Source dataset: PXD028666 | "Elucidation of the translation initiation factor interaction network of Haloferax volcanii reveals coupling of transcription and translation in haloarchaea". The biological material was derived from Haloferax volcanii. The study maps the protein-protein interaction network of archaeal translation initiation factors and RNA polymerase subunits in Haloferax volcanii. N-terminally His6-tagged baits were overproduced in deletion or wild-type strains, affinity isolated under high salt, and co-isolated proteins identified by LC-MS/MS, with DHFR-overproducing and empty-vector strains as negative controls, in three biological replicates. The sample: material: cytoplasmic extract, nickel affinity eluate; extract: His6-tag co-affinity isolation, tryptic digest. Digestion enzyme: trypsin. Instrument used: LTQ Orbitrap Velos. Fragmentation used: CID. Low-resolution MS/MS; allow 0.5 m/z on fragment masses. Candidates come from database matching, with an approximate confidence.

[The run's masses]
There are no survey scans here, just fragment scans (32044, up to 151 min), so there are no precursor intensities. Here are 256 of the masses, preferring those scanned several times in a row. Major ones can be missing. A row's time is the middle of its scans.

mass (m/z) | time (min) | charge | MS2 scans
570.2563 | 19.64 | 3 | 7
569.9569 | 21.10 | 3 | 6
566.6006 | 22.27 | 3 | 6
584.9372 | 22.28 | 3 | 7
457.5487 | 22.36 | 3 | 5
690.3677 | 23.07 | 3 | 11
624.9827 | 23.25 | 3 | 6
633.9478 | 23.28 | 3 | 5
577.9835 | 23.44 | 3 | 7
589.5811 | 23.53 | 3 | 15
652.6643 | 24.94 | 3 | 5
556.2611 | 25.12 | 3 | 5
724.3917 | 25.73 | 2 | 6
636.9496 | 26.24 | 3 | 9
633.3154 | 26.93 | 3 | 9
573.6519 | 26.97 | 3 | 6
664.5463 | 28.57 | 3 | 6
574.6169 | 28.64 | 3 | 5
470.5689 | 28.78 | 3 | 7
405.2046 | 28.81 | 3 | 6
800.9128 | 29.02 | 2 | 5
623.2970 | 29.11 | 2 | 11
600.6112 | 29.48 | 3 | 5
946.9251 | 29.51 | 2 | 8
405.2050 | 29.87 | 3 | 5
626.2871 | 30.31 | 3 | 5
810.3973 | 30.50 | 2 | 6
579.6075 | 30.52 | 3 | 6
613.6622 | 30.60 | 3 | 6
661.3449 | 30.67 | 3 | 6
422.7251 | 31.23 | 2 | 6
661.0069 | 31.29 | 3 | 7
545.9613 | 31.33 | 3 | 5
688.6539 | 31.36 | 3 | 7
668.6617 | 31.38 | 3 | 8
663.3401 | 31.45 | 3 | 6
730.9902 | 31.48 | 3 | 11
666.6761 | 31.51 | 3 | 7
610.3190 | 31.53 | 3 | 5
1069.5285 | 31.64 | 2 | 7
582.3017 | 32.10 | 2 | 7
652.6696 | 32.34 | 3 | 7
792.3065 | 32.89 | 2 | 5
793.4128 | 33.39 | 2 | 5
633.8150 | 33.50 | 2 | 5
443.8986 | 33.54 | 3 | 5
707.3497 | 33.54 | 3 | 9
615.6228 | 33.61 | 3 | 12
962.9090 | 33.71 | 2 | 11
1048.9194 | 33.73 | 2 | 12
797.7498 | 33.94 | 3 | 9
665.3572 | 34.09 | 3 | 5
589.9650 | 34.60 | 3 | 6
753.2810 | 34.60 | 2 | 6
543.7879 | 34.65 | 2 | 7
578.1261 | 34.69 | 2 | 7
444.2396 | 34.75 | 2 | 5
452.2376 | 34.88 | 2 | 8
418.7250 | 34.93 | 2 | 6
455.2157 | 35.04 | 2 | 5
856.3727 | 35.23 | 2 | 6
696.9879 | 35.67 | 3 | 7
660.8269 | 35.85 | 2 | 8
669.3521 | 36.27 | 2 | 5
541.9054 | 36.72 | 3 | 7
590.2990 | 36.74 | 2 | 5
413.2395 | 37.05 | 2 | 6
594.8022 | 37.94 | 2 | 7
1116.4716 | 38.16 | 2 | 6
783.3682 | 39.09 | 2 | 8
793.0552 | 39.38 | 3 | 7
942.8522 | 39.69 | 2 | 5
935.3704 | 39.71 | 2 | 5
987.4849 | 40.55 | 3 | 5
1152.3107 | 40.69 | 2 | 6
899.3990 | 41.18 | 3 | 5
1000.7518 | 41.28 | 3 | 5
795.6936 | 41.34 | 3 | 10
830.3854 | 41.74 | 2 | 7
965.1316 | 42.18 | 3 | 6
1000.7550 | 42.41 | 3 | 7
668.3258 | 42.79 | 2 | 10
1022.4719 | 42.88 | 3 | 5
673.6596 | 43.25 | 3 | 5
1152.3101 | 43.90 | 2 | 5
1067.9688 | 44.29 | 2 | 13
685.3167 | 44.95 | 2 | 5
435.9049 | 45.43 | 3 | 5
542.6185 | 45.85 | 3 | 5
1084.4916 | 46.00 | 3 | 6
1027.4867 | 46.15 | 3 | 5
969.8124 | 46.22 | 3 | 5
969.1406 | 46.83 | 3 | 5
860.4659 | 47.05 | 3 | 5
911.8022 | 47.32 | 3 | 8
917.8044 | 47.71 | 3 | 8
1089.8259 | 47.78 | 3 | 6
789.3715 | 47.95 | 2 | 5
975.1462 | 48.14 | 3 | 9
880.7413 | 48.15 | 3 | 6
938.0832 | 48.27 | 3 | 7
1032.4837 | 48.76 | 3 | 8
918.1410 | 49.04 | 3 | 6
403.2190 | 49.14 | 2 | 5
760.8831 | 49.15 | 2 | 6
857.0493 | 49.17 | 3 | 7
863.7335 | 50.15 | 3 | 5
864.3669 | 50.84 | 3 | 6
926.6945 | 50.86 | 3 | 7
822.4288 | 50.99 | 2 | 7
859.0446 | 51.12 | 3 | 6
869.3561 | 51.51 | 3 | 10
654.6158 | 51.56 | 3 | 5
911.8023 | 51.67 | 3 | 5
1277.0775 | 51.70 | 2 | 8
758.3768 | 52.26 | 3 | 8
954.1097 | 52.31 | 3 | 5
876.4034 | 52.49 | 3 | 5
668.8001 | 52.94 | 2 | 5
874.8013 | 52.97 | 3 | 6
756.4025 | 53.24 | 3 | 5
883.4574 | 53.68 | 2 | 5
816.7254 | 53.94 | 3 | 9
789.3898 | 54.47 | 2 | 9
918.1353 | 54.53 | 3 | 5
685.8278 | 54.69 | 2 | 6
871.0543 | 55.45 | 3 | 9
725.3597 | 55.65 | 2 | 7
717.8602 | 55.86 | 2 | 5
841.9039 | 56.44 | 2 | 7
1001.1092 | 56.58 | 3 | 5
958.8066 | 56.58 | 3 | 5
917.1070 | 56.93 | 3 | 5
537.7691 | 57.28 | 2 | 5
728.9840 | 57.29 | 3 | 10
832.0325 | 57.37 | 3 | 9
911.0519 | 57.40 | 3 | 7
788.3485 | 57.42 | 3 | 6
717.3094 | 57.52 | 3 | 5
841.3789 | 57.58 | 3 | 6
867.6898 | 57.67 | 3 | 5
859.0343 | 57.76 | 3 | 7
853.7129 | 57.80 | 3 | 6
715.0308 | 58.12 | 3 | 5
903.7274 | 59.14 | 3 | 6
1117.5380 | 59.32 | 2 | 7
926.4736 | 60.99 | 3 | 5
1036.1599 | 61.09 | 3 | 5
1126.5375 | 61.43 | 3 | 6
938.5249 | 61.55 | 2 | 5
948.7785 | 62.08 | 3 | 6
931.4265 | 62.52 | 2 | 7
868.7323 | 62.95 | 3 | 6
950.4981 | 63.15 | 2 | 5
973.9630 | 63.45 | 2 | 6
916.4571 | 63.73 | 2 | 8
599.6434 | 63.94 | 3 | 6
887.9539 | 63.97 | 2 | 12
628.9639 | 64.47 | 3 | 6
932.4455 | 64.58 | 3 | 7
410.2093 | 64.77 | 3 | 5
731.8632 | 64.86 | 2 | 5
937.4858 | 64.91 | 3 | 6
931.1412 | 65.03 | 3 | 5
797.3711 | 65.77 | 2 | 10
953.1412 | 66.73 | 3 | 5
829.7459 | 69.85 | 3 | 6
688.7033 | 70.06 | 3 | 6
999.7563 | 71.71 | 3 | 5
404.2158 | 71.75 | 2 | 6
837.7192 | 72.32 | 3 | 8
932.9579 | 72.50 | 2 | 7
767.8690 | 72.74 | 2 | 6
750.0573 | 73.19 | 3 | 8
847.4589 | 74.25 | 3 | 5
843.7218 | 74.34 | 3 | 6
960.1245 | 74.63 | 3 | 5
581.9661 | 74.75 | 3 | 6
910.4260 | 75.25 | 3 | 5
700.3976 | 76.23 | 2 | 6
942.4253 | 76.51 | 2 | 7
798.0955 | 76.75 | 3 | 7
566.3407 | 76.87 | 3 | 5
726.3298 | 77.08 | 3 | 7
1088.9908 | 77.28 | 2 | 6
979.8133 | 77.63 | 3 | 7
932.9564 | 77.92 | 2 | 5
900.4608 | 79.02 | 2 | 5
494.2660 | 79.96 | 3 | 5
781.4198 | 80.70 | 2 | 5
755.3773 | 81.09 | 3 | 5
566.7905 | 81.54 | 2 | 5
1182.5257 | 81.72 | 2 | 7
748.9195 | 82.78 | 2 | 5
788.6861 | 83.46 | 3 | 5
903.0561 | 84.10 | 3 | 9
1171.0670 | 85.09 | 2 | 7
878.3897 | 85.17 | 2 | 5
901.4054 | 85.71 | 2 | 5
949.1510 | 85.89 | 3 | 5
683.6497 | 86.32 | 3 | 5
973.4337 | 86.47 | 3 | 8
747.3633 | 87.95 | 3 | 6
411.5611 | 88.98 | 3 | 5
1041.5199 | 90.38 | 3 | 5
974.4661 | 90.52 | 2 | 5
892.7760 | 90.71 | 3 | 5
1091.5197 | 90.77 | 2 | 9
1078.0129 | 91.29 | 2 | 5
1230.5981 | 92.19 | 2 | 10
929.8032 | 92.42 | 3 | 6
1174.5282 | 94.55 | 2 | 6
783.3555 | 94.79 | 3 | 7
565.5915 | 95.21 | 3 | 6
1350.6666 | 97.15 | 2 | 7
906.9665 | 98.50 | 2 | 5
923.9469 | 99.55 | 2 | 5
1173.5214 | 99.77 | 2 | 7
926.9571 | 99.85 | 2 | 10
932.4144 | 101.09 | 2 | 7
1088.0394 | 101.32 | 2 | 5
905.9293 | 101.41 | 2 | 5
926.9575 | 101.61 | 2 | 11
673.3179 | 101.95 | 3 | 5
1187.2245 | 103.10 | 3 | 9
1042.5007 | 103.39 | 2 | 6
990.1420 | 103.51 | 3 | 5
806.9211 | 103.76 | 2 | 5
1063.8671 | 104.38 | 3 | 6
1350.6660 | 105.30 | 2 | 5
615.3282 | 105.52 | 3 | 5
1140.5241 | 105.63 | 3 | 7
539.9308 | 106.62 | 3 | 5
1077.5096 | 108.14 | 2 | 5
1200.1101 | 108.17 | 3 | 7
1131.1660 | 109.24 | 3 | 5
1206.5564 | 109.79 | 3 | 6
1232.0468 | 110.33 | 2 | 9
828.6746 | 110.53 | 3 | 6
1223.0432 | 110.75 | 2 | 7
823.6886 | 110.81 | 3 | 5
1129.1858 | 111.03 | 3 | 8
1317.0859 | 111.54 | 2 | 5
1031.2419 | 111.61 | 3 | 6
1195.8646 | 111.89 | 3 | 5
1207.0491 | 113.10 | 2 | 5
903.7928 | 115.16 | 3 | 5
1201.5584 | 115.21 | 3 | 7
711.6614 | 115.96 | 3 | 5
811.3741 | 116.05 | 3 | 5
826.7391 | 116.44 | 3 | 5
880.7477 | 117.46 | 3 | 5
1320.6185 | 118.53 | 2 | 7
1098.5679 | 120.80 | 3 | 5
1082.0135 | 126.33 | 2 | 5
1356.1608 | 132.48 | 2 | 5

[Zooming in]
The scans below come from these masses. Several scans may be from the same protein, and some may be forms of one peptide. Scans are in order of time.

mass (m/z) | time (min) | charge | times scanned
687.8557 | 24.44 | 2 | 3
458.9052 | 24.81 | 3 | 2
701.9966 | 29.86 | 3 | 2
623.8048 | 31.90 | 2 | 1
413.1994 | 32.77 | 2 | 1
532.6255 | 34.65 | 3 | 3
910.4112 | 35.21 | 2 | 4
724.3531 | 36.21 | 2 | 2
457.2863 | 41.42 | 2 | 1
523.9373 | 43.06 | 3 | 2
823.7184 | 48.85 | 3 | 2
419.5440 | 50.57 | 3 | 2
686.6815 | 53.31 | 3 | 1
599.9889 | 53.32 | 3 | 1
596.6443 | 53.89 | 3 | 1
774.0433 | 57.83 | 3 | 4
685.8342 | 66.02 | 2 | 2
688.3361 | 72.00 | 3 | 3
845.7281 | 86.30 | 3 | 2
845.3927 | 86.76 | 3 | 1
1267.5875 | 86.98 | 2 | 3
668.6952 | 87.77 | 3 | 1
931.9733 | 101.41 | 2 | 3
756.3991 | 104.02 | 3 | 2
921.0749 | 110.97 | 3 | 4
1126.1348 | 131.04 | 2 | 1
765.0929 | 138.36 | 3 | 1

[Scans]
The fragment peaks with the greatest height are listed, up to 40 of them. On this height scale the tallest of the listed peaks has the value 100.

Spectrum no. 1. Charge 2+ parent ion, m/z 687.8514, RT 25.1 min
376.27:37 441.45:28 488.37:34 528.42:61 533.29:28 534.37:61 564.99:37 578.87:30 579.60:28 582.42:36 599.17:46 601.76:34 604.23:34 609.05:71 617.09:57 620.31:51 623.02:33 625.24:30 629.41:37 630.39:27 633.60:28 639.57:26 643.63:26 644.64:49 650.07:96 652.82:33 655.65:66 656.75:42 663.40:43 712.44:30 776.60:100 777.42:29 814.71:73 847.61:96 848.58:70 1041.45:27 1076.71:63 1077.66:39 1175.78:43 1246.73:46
Possible identities:
1. KAVNDALESANSR | very strong, 99%
Interpreted peaks: y3 at 376.27; b5 at 528.42; y5 at 534.37; y11-H2O++ at 579.60; y6 at 663.40; b7 at 712.44; y7 at 776.60; y7 isotope at 777.42; y8 at 847.61; y10 at 1076.71; y10 isotope at 1077.66; y11 at 1175.78; y12 at 1246.73

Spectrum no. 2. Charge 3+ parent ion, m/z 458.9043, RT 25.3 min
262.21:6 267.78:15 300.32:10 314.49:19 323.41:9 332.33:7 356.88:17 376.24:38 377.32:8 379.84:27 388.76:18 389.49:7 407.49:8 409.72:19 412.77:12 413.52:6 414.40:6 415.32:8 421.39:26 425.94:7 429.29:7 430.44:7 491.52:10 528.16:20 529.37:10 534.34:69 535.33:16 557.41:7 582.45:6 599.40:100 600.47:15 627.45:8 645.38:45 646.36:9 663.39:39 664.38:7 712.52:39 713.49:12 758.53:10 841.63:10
Same neutral mass as scan 1, in a different charge state and at about the same time. Recurring here: that scan's b7, y3, y5 and y6.
Possible identities:
1. KAVNDALESANSR | very strong, 99%
Interpreted peaks: y2 at 262.21; y5++ at 267.78; b6++ at 300.32; y6-H2O++ at 323.41; y6++ at 332.33; b7++ at 356.88; y3 at 376.24; y3 isotope at 377.32; y7-H2O++ at 379.84; y7++ at 388.76; y8-H2O++ at 415.32; b8++ at 421.39; y4-H2O at 429.29; b10-H2O++ at 491.52; y5 at 534.34; y5 isotope at 535.33; b11++ at 557.41; b6-NH3 at 582.45; b6 at 599.40; b6 isotope at 600.47; y6 at 663.39; y6 isotope at 664.38; b7 at 712.52; b7 isotope at 713.49; b8 at 841.63

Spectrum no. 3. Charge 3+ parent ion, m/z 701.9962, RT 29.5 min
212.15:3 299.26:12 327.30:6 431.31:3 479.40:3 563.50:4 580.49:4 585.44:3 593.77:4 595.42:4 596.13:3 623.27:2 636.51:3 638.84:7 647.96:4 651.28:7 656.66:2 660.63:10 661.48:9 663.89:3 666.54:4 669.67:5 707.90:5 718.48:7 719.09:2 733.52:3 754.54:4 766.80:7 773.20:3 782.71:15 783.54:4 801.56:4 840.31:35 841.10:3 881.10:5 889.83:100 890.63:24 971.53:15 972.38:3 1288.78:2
Possible identities:
1. YYVDEDRPSYQQEKQR | very strong, 99%
Interpreted peaks: a2 at 299.26; b2 at 327.30; y3 at 431.31; b9++ at 563.50; y10++ at 660.63; y12++ at 782.71; y13++ at 840.31; y14++ at 889.83

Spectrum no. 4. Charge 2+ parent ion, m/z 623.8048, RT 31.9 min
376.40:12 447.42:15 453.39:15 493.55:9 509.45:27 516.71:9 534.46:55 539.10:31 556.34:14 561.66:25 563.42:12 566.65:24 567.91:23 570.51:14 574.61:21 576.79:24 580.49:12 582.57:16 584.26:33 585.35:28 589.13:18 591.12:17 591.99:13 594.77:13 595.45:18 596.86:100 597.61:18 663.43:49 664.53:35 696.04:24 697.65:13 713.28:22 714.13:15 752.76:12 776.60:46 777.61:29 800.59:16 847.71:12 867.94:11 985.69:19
Against scan 1, this peptide measures about 128.09 Da lighter. The peaks in common include that scan's y3, y5, y6, y7 and y8.
Possible identities:
1. AVNDALESANSR | very strong, 99%
Interpreted peaks: y3 at 376.40; y4 at 447.42; b5-H2O at 453.39; y5 at 534.46; y10++ at 539.10; y6 at 663.43; y7 at 776.60; y7 isotope at 777.61; b8 at 800.59; y8 at 847.71; b10 at 985.69

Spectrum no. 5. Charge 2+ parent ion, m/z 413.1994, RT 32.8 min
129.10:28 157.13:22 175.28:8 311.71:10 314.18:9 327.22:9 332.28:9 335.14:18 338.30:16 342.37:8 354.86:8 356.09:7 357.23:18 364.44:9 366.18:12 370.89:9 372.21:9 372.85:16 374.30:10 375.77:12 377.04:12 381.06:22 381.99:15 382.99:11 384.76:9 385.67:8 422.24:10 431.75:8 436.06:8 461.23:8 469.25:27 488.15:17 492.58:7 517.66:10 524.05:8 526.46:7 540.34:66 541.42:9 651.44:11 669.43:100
Possible identities:
1. GVEAMYR | very strong, 99%
Interpreted peaks: a2 at 129.10; b2 at 157.13; y1 at 175.28; y2 at 338.30; b4 at 357.23; y6++ at 384.76; y3 at 469.25; b5 at 488.15; y4 at 540.34; y4 isotope at 541.42; b6 at 651.44; y5 at 669.43

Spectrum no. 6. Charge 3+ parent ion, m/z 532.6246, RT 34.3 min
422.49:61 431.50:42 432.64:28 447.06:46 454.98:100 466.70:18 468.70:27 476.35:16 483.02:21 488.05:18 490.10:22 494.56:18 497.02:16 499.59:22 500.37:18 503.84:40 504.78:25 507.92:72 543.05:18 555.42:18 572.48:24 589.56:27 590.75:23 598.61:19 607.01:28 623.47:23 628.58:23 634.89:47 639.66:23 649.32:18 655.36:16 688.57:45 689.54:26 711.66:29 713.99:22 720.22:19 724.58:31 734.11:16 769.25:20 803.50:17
Possible identities:
1. RRETLHDVTALER | moderate, 75%
2. anything else | very weak, 25%
Interpreted peaks: b7++ at 454.98; y6 at 688.57; y6 isotope at 689.54; b12++ or y12-H2O++ at 711.66; y7 at 803.50

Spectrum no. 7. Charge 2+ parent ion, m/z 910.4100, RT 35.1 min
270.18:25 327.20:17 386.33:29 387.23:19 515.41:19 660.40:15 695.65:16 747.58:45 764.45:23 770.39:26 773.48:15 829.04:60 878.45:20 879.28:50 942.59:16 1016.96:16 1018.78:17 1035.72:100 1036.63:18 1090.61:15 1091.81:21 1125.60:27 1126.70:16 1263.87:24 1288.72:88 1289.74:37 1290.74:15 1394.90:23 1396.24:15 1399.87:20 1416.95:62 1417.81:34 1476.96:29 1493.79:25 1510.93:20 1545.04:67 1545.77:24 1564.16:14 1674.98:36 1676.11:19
Possible identities:
1. YYVDEDRPSYQQEK | very strong, 99%
Interpreted peaks: b2 at 327.20; y3-H2O at 386.33; y4-NH3 at 515.41; y5 at 695.65; y12++ at 747.58; y13++ at 829.04; y7 at 879.28; y8-NH3 at 1018.78; y8 at 1035.72; y8 isotope at 1036.63; b9 at 1125.60; b9 isotope at 1126.70; b10 at 1288.72; b10 isotope at 1289.74; y11 at 1394.90; b11-NH3 at 1399.87; b11 at 1416.95; b11 isotope at 1417.81; y12-NH3 at 1476.96; y12 at 1493.79; b12 at 1545.04

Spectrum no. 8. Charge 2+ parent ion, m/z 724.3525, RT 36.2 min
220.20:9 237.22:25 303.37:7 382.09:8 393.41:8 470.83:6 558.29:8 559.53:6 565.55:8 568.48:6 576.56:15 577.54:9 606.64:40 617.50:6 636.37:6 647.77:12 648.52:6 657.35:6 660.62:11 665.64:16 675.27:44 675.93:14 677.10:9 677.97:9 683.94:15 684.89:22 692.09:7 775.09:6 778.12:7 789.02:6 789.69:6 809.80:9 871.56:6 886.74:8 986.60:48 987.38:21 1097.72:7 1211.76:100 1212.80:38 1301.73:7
Possible identities:
1. VHPQPTPDQWDK | very strong, 99%
Interpreted peaks: b2 at 237.22; y4 at 576.56; y10++ at 606.64; b6 at 660.62; y11++ at 675.27; y7-H2O at 871.56; y8 at 986.60; y9-NH3 at 1097.72; y10 at 1211.76; y10 isotope at 1212.80; b11 at 1301.73

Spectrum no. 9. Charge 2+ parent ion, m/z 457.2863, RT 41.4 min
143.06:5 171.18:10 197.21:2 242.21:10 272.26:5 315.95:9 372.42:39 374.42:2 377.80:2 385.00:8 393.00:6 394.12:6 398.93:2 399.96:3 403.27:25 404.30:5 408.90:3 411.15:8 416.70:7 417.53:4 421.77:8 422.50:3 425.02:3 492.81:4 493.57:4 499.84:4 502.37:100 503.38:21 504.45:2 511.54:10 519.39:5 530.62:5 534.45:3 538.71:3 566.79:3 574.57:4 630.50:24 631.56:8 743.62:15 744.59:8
Possible identities:
1. AVLKVMPR | very strong, 99%
Interpreted peaks: b2 at 171.18; y2 at 272.26; y5++ at 315.95; y6++ at 372.42; y3 at 403.27; y3 isotope at 404.30; y4 at 502.37; y4 isotope at 503.38; b5 at 511.54; y5 at 630.50; y5 isotope at 631.56; y6 at 743.62; y6 isotope at 744.59

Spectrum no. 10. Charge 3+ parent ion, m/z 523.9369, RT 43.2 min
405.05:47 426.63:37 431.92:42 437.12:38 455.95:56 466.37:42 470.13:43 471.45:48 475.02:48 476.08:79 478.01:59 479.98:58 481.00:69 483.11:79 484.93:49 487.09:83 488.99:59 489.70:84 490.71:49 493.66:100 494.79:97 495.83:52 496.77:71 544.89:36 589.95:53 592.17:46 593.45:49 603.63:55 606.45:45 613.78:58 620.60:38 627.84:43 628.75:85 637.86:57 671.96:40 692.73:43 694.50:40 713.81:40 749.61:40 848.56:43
Possible identities:
1. ANKAVTHELMWNR | strong, 95%
Interpreted peaks: b9++ at 483.11; y9++ at 593.45; y4 at 606.45; y10++ at 628.75

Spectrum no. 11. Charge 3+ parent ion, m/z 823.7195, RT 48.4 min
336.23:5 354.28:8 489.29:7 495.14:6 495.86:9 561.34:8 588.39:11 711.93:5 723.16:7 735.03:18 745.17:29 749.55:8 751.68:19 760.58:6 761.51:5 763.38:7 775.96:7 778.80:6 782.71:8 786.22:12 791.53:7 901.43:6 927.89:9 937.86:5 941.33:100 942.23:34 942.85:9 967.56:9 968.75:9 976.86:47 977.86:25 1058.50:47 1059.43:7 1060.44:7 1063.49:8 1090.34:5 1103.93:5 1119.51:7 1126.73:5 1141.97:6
Possible identities:
1. SEHYAPVSEHLDDVEAARTEGR selected as M+1 | strong, 90%
Interpreted peaks: b3 at 354.28; b5 at 588.39; y13++ at 735.03; y20+++ at 751.68; y7 at 760.58; y17++ at 941.33; y18-H2O++ at 967.56; y18++ at 976.86; y19++ at 1058.50; y20++ at 1126.73

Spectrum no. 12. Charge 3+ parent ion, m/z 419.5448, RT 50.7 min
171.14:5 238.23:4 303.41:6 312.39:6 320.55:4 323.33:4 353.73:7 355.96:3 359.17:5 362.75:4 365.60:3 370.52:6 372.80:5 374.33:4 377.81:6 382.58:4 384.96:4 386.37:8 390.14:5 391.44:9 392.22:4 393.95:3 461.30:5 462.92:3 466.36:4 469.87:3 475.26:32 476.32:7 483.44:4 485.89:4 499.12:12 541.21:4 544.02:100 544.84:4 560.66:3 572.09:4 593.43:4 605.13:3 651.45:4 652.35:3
Possible identities:
1. AVTHELMWNR | strong, 90%
Interpreted peaks: b2 at 171.14; b7++ or b4-H2O at 391.44; y3 at 475.26; y3 isotope at 476.32; y8++ at 544.02; b6 at 651.45

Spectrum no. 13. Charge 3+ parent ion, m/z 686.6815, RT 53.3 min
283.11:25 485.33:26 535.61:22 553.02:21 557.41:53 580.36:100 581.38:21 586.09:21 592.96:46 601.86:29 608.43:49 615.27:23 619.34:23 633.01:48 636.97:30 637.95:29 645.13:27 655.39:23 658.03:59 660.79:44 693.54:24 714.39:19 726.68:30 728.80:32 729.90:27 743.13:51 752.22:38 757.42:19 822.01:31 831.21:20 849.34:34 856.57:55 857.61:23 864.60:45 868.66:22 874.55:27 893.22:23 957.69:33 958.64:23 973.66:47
Possible identities:
1. SDEVDRATVQTYLPAHQK | strong, 90%
Interpreted peaks: y5 at 580.36; y5 isotope at 581.38; y10++ at 592.96; b11++ at 601.86; y17+++ at 658.03; y6 at 693.54; y7 at 856.57; y7 isotope at 857.61; b8 at 874.55; y8 at 957.69; y8 isotope at 958.64; b9 at 973.66

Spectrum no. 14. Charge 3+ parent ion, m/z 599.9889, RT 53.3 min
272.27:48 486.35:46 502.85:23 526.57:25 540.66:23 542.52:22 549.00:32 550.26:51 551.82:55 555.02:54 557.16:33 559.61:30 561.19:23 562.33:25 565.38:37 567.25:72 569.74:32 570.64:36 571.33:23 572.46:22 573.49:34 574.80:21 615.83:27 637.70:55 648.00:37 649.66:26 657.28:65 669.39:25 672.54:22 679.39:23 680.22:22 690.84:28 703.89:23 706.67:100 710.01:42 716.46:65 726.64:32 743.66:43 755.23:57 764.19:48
Possible identities: unidentified

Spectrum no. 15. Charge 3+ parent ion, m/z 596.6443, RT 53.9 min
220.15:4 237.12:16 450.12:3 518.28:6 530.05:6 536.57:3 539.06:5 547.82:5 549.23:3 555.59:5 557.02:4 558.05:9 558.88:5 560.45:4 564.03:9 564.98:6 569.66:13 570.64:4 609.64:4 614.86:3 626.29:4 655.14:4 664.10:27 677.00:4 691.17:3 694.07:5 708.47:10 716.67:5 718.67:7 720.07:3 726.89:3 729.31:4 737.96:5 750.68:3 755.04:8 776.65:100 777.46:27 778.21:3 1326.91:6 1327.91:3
Possible identities:
1. VHPQPTPDQWDKALR | strong, 90%
Interpreted peaks: b2 at 237.12; y14-H2O+++ or y14-NH3+++ at 558.05; y14+++ at 564.03; y11++ at 664.10; y13++ at 776.65

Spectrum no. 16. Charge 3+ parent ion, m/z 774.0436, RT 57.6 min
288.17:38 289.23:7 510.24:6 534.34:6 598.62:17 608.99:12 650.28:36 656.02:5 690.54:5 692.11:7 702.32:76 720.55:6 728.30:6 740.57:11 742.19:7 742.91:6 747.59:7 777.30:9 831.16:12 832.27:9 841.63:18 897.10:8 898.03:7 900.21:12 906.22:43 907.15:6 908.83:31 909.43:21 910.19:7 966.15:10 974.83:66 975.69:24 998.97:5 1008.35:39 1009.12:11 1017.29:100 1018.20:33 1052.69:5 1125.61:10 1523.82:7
Possible identities:
1. TDGVHEEIEDELEHRKDLR | very strong, 99%
Interpreted peaks: y2 at 288.17; b5 at 510.24; y9++ at 598.62; y15+++ at 650.28; y10++ at 656.02; y17+++ at 702.32; y11++ at 720.55; y12++ at 777.30; y13++ at 841.63; y14-H2O++ at 897.10; y14++ at 906.22; y15++ at 974.83; b17-H2O++ or b17-NH3++ at 1008.35; b17++ at 1017.29; y17++ at 1052.69; b10 at 1125.61

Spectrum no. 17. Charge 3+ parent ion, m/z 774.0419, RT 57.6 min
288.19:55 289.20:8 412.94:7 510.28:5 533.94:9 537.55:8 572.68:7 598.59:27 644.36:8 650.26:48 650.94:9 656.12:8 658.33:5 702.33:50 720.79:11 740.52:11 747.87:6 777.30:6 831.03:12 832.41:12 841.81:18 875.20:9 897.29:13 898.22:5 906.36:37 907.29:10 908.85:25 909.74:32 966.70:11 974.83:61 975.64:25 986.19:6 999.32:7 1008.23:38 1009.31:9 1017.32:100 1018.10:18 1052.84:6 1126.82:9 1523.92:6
Same precursor as scan 16 and at about the same time. Recurring here: scan 16's y11++, y12++, y13++, y14++, y15++, y15+++, y17++ and y17+++.
Possible identities:
1. TDGVHEEIEDELEHRKDLR | very strong, 99%
Interpreted peaks: y2 at 288.19; y6++ at 412.94; b5 at 510.28; y8++ at 533.94; y9++ at 598.59; y15+++ at 650.26; y10++ at 656.12; y17+++ at 702.33; y11++ at 720.79; y12++ at 777.30; y13-H2O++ at 832.41; y13++ at 841.81; y14-H2O++ or y14-NH3++ at 897.29; y14++ at 906.36; y15++ at 974.83; b17-H2O++ at 1008.23; b17++ at 1017.32; y17++ at 1052.84

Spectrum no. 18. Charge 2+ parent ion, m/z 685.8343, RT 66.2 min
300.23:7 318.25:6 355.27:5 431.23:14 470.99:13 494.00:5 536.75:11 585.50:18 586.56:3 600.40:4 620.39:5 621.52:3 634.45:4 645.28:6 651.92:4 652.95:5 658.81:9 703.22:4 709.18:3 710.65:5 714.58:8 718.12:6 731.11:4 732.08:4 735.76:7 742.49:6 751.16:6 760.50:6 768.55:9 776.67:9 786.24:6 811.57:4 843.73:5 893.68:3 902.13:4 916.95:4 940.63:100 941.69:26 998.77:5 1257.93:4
Possible identities:
1. IGEMPEEPLAER | very strong, 99%
Interpreted peaks: b3 at 300.23; b4 at 431.23; y8++ at 470.99; y9++ at 536.75; y5 at 585.50; y5 isotope at 586.56; y6 at 714.58; b7-H2O at 768.55; y7 at 843.73; y8 at 940.63; y8 isotope at 941.69

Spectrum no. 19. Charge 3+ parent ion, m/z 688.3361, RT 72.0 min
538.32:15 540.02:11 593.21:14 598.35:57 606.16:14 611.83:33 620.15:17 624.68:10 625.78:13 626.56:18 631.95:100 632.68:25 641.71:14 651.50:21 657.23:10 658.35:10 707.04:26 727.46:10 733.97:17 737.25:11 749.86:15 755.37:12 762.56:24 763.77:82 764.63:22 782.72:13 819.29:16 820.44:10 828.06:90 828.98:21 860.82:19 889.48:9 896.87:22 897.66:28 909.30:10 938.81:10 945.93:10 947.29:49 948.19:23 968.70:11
Possible identities:
1. AVTHELMWNRGVEAMYR | very strong, 99%
Interpreted peaks: b5 at 538.32; y14+++ at 598.35; b10++ at 620.15; y15+++ at 631.95; b6 at 651.50; y11++ at 707.04; b13++ at 762.56; y12++ at 763.77; y13++ at 828.06; y15++ at 947.29

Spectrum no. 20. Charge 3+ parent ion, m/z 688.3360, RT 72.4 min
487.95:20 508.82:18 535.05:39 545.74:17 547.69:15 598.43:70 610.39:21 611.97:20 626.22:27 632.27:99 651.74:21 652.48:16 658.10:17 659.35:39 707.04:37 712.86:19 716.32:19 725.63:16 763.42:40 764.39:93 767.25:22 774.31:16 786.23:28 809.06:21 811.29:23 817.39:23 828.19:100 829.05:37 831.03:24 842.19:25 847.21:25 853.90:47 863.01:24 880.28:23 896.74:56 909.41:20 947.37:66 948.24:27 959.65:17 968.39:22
The same precursor as scan 19 and at about the same time. The peaks in common include that scan's y11++, y12++, y13++ and y15++.
Possible identities:
1. AVTHELMWNRGVEAMYR | strong, 90%
Interpreted peaks: y11++ at 707.04; y12++ at 763.42; b7-H2O at 764.39; y13++ at 828.19; y14++ at 896.74; y15++ at 947.37; b8 at 968.39

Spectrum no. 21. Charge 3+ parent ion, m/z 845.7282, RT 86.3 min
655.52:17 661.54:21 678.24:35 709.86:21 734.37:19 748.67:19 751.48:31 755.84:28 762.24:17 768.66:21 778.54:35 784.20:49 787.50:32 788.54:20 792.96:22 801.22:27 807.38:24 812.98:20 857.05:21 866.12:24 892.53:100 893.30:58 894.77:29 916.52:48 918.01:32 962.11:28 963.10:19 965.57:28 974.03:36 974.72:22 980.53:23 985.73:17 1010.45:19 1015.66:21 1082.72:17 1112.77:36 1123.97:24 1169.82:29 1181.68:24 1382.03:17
Possible identities:
1. SDDAQAYAGTAEGQGPVEIDAELAR selected as M+1 | strong, 90%
Interpreted peaks: y13++ at 678.24; b7-NH3 at 734.37; b7 at 751.48; y7 at 787.50; y7 isotope at 788.54; b17-H2O++ at 801.22; y17++ at 857.05; y18++ at 892.53; y8 at 916.52; y19++ at 974.03; b10 at 980.53; y9 at 1015.66; y10 at 1112.77; y11 at 1169.82

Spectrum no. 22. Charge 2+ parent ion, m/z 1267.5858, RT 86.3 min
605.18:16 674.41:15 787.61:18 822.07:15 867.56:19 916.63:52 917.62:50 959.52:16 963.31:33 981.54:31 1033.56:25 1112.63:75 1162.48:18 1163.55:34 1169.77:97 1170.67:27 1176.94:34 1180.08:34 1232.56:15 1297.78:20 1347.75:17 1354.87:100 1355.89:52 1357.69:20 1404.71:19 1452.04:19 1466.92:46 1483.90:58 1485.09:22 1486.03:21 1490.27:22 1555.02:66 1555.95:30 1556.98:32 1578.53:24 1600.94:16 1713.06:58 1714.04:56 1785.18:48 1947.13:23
Possible identities:
1. SDDAQAYAGTAEGQGPVEIDAELAR | strong, 90%
Interpreted peaks: y6 at 674.41; y7 at 787.61; y8 at 916.63; b11-H2O at 1033.56; y10 at 1112.63; b12-H2O at 1162.48; b12-NH3 at 1163.55; y11 at 1169.77; y11 isotope at 1170.67; y12 at 1297.78; b14-H2O at 1347.75; y13 at 1354.87; y13 isotope at 1355.89; b15-H2O at 1404.71; y14 at 1483.90; y14 isotope at 1485.09; y15 at 1555.02; y15 isotope at 1555.95; b17-H2O at 1600.94; y17 at 1713.06; y17 isotope at 1714.04; y19 at 1947.13

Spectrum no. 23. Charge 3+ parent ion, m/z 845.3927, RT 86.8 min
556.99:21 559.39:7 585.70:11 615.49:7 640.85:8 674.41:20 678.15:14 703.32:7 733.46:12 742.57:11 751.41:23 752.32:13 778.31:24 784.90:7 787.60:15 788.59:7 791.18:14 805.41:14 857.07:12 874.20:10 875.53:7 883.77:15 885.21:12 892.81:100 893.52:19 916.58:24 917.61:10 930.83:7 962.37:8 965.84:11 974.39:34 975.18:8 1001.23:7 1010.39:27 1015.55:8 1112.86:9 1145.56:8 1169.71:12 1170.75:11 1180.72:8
Same neutral mass as scan 22, in a different charge state and at about the same time. Shared peaks include that scan's y6, y7, y8 and y11.
Possible identities:
1. SDDAQAYAGTAEGQGPVEIDAELAR | very strong, 99%
Interpreted peaks: y10++ at 556.99; y5 at 559.39; y11++ at 585.70; y6 at 674.41; y13++ at 678.15; b7-H2O or y14-H2O++ at 733.46; y14++ at 742.57; b7 at 751.41; b7 isotope at 752.32; y15++ at 778.31; y7 at 787.60; y7 isotope at 788.59; b8-NH3 at 805.41; y17++ at 857.07; y18++ at 892.81; y8 at 916.58; y8 isotope at 917.61; y19++ at 974.39; y11 at 1169.71; b24++ at 1180.72

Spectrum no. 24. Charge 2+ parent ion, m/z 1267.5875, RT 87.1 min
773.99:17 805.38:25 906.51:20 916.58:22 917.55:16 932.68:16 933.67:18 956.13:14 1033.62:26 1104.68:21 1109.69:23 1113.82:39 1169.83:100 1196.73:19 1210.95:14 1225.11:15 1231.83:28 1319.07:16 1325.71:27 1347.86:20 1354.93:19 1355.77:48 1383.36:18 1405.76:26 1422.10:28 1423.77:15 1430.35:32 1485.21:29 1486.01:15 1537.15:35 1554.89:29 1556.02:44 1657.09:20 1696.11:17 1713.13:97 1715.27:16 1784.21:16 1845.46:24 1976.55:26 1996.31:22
The same precursor as scan 22. The peaks in common include that scan's y8, y11, y13, y15 and y17.
Possible identities:
1. SDDAQAYAGTAEGQGPVEIDAELAR | strong, 90%
Interpreted peaks: b8-NH3 at 805.38; y8 at 916.58; y8 isotope at 917.55; b11-H2O at 1033.62; y11 at 1169.83; y13 at 1354.93; b15-NH3 at 1405.76; y15 at 1554.89; y17 at 1713.13; y18 at 1784.21

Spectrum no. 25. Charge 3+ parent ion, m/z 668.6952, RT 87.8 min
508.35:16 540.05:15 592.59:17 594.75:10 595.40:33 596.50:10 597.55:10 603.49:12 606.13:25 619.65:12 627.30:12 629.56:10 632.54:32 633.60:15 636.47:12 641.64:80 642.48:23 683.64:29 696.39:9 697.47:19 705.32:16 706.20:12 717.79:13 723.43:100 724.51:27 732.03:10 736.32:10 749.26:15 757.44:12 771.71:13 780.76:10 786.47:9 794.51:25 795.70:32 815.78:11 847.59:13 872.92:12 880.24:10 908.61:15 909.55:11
Possible identities:
1. TPLRPLSMSLNAGASYVAR | strong, 90%
Interpreted peaks: y4 at 508.35; y5 at 595.40; y5 isotope at 596.50; b11++ at 606.13; b12-H2O++ at 632.54; b12++ at 641.64; y7 at 723.43; y7 isotope at 724.51; b15++ at 749.26; y8 at 794.51; b17++ at 880.24; y9 at 908.61; y9 isotope at 909.55

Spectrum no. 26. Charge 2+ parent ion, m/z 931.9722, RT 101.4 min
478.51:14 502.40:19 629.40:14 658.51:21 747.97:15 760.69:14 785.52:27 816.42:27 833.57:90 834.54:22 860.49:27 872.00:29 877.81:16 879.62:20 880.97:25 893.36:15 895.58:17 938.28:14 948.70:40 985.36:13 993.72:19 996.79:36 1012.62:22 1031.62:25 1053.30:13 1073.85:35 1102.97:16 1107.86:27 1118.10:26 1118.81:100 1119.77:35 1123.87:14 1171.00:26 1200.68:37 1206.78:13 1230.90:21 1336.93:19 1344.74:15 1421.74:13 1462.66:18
Possible identities:
1. QFLQEVGLDPYAVNNR | strong, 85%
2. anything else | very weak, 15%
Interpreted peaks: y4 at 502.40; b5-NH3 at 629.40; b7-NH3 at 785.52; y7-NH3 at 816.42; y7 at 833.57; y7 isotope at 834.54; y8 at 948.70; b9-H2O at 1012.62; y10 at 1118.81; y10 isotope at 1119.77; y11-NH3 at 1200.68; b12-NH3 at 1344.74

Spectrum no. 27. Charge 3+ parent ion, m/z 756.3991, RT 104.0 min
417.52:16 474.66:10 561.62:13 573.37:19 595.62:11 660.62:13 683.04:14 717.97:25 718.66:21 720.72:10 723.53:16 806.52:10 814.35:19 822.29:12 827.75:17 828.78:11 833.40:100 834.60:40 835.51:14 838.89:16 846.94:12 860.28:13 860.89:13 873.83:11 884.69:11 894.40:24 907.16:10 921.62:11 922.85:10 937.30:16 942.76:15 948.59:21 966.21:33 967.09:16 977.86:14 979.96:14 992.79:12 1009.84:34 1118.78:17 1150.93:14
Against scan 26, this peptide measures about 404.25 Da heavier. The peaks in common include that scan's y7, y8 and y10.
Possible identities:
1. LYKQFLQEVGLDPYAVNNR | strong, 90%
Interpreted peaks: y7++ at 417.52; y5 at 573.37; b11++ at 660.62; b12++ at 717.97; y7 at 833.40; y7 isotope at 834.60; b7 at 921.62; y8 at 948.59; y10 at 1118.78

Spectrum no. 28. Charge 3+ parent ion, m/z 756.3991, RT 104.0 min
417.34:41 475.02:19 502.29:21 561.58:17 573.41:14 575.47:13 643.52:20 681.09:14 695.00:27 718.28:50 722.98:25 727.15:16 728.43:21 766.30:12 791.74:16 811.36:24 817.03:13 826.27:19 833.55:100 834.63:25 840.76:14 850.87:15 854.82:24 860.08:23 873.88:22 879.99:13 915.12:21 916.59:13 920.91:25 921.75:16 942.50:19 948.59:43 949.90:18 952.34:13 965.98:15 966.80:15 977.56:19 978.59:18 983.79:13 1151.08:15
Same precursor as scan 27 and at about the same time. Recurring here: scan 27's b12++, y5, y7, y7++ and y8.
Possible identities:
1. LYKQFLQEVGLDPYAVNNR | strong, 90%
Interpreted peaks: y7++ at 417.34; y8++ at 475.02; y4 at 502.29; y5 at 573.41; b9++ at 575.47; b12++ at 718.28; y7 at 833.55; y7 isotope at 834.63; y8 at 948.59

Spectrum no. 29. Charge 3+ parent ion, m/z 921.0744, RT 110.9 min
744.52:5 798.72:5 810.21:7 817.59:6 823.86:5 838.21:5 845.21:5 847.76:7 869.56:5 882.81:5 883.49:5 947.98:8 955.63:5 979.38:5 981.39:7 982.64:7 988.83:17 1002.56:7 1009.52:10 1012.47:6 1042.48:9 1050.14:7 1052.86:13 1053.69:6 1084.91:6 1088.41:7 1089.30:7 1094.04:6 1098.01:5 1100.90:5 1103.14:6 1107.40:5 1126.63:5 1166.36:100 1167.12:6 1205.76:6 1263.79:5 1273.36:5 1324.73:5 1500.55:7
Possible identities:
1. IGEMPEEPLAERYFDDSYEWER | strong, 90%
Interpreted peaks: y12++ at 847.76; y6 at 869.56; y15++ at 988.83; y16++ at 1052.86; y18++ at 1166.36

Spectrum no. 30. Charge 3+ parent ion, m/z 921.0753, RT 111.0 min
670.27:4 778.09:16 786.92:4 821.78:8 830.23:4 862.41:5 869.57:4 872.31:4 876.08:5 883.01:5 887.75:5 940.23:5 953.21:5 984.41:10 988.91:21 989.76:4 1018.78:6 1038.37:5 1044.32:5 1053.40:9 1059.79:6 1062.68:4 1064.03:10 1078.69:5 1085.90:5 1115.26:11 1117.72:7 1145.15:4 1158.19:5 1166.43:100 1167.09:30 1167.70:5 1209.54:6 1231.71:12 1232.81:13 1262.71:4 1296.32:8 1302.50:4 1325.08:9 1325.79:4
Same precursor as scan 29 and at about the same time. Shared peaks include scan 29's y6, y15++ and y18++.
Possible identities:
1. IGEMPEEPLAERYFDDSYEWER | strong, 90%
Interpreted peaks: y18+++ at 778.09; y6 at 869.57; y7 at 984.41; y15++ at 988.91; y16++ at 1053.40; y17++ at 1117.72; y18++ at 1166.43; y19++ at 1231.71; y20++ at 1296.32

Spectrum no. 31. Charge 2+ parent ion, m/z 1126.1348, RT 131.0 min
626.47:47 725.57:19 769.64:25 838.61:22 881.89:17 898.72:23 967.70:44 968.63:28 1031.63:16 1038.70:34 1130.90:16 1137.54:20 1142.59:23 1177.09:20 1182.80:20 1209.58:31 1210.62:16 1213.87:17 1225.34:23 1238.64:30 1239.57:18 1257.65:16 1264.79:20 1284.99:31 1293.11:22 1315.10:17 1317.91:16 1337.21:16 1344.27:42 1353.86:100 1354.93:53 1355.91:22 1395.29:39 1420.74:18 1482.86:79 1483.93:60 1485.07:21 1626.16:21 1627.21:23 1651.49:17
Possible identities:
1. SGRPLDVLEASLDEPVTVLLK | strong, 90%
Interpreted peaks: b6 at 626.47; b7 at 725.57; y7 at 769.64; b8 at 838.61; y8 at 898.72; b9 at 967.70; b9 isotope at 968.63; b10 at 1038.70; y11 at 1213.87; y12 at 1284.99; b13 at 1353.86; b13 isotope at 1354.93; b14 at 1482.86; b14 isotope at 1483.93; y15 at 1626.16; y15 isotope at 1627.21

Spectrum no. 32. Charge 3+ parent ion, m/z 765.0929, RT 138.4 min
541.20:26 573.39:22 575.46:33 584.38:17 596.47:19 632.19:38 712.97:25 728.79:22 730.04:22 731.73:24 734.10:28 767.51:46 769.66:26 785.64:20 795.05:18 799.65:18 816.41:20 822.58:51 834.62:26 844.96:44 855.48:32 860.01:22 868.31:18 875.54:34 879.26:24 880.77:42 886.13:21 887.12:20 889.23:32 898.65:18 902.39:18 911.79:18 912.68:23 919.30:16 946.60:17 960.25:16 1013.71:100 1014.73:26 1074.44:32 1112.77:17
Against scan 31, the neutral mass is about 42.00 Da heavier. Shared peaks include scan 31's y7 and y8. Shifted by that mass: that scan's b7 to 767.51.
Possible identities:
1. (ac)-SGRPLDVLEASLDEPVTVLLK | very strong, 99%
Interpreted peaks: b10++ at 541.20; y5 at 573.39; b11-H2O++ at 575.46; b11++ at 584.38; b12-H2O++ at 632.19; b7 at 767.51; y7 at 769.66; y8 at 898.65; b17++ at 911.79; y9 at 1013.71; y9 isotope at 1014.73; b20++ at 1074.44

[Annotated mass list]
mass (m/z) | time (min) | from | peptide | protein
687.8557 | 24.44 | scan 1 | KAVNDALESANSR | RNB domain-containing ribonuclease (A0A558G808)
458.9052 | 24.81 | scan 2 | KAVNDALESANSR | RNB domain-containing ribonuclease (A0A558G808)
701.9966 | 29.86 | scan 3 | YYVDEDRPSYQQEKQR | 2-ketoglutarate ferredoxin oxidoreductase subunit beta (A0A6C0UZH6)
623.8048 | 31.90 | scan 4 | AVNDALESANSR | RNB domain-containing ribonuclease (A0A558G808)
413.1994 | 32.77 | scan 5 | GVEAMYR | RNB domain-containing ribonuclease (A0A558G808)
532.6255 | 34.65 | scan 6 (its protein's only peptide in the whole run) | RRETLHDVTALER (uncertain) | lysA, if the peptide is right (rests on one peptide)
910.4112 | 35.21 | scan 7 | YYVDEDRPSYQQEK | 2-ketoglutarate ferredoxin oxidoreductase subunit beta (A0A6C0UZH6)
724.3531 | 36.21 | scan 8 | VHPQPTPDQWDK | RNB domain-containing ribonuclease (A0A558G808)
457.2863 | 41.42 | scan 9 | AVLKVMPR | RNB domain-containing ribonuclease (A0A558G808)
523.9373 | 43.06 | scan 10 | ANKAVTHELMWNR | RNB domain-containing ribonuclease (A0A558G808)
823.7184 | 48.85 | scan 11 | SEHYAPVSEHLDDVEAARTEGR selected as M+1 | ahcY
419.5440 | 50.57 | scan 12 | AVTHELMWNR | RNB domain-containing ribonuclease (A0A558G808)
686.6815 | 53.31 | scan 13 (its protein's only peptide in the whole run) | SDEVDRATVQTYLPAHQK | Uncharacterized protein (A0A8T5CMZ5) (rests on one peptide)
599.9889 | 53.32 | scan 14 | unknown | -
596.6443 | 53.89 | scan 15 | VHPQPTPDQWDKALR | RNB domain-containing ribonuclease (A0A558G808)
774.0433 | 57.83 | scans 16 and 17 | TDGVHEEIEDELEHRKDLR | RNB domain-containing ribonuclease (A0A558G808)
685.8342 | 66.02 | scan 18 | IGEMPEEPLAER | 2-ketoglutarate ferredoxin oxidoreductase subunit beta (A0A6C0UZH6)
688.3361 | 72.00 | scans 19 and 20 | AVTHELMWNRGVEAMYR | RNB domain-containing ribonuclease (A0A558G808)
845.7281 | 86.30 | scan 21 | SDDAQAYAGTAEGQGPVEIDAELAR selected as M+1 | RNB domain-containing ribonuclease (A0A558G808)
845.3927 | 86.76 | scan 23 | SDDAQAYAGTAEGQGPVEIDAELAR | RNB domain-containing ribonuclease (A0A558G808)
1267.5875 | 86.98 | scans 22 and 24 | SDDAQAYAGTAEGQGPVEIDAELAR | RNB domain-containing ribonuclease (A0A558G808)
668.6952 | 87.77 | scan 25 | TPLRPLSMSLNAGASYVAR | 2-ketoglutarate ferredoxin oxidoreductase subunit beta (A0A6C0UZH6)
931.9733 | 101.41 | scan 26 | QFLQEVGLDPYAVNNR | RNB domain-containing ribonuclease (A0A558G808)
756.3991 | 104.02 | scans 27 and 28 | LYKQFLQEVGLDPYAVNNR | RNB domain-containing ribonuclease (A0A558G808)
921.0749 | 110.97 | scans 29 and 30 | IGEMPEEPLAERYFDDSYEWER | 2-ketoglutarate ferredoxin oxidoreductase subunit beta (A0A6C0UZH6)
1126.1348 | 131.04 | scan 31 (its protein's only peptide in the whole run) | SGRPLDVLEASLDEPVTVLLK | Like-Sm ribonucleoprotein core (A0A558GDG4) (rests on one peptide)
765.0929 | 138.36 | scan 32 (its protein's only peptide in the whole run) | (ac)-SGRPLDVLEASLDEPVTVLLK | Like-Sm ribonucleoprotein core (A0A558GDG4) (rests on one peptide)

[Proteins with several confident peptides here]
- Scans 1, 2, 4, 5, 8, 9, 10, 12, 15, 16, 17, 19, 20, 21, 22, 23, 24, 26, 27 and 28: 13 peptides of RNB domain-containing ribonuclease (FQA18_14845, A0A558G808). These scans cover residues 2-26, 57-75, 252-286, 306-318, 326-333 and 400-418 of its 439 residues.
- Scans 3, 7, 18, 25, 29 and 30: 5 peptides of 2-ketoglutarate ferredoxin oxidoreductase subunit beta (G3A49_09720, A0A6C0UZH6). These scans cover residues 163-181 and 265-302 of its 312 residues.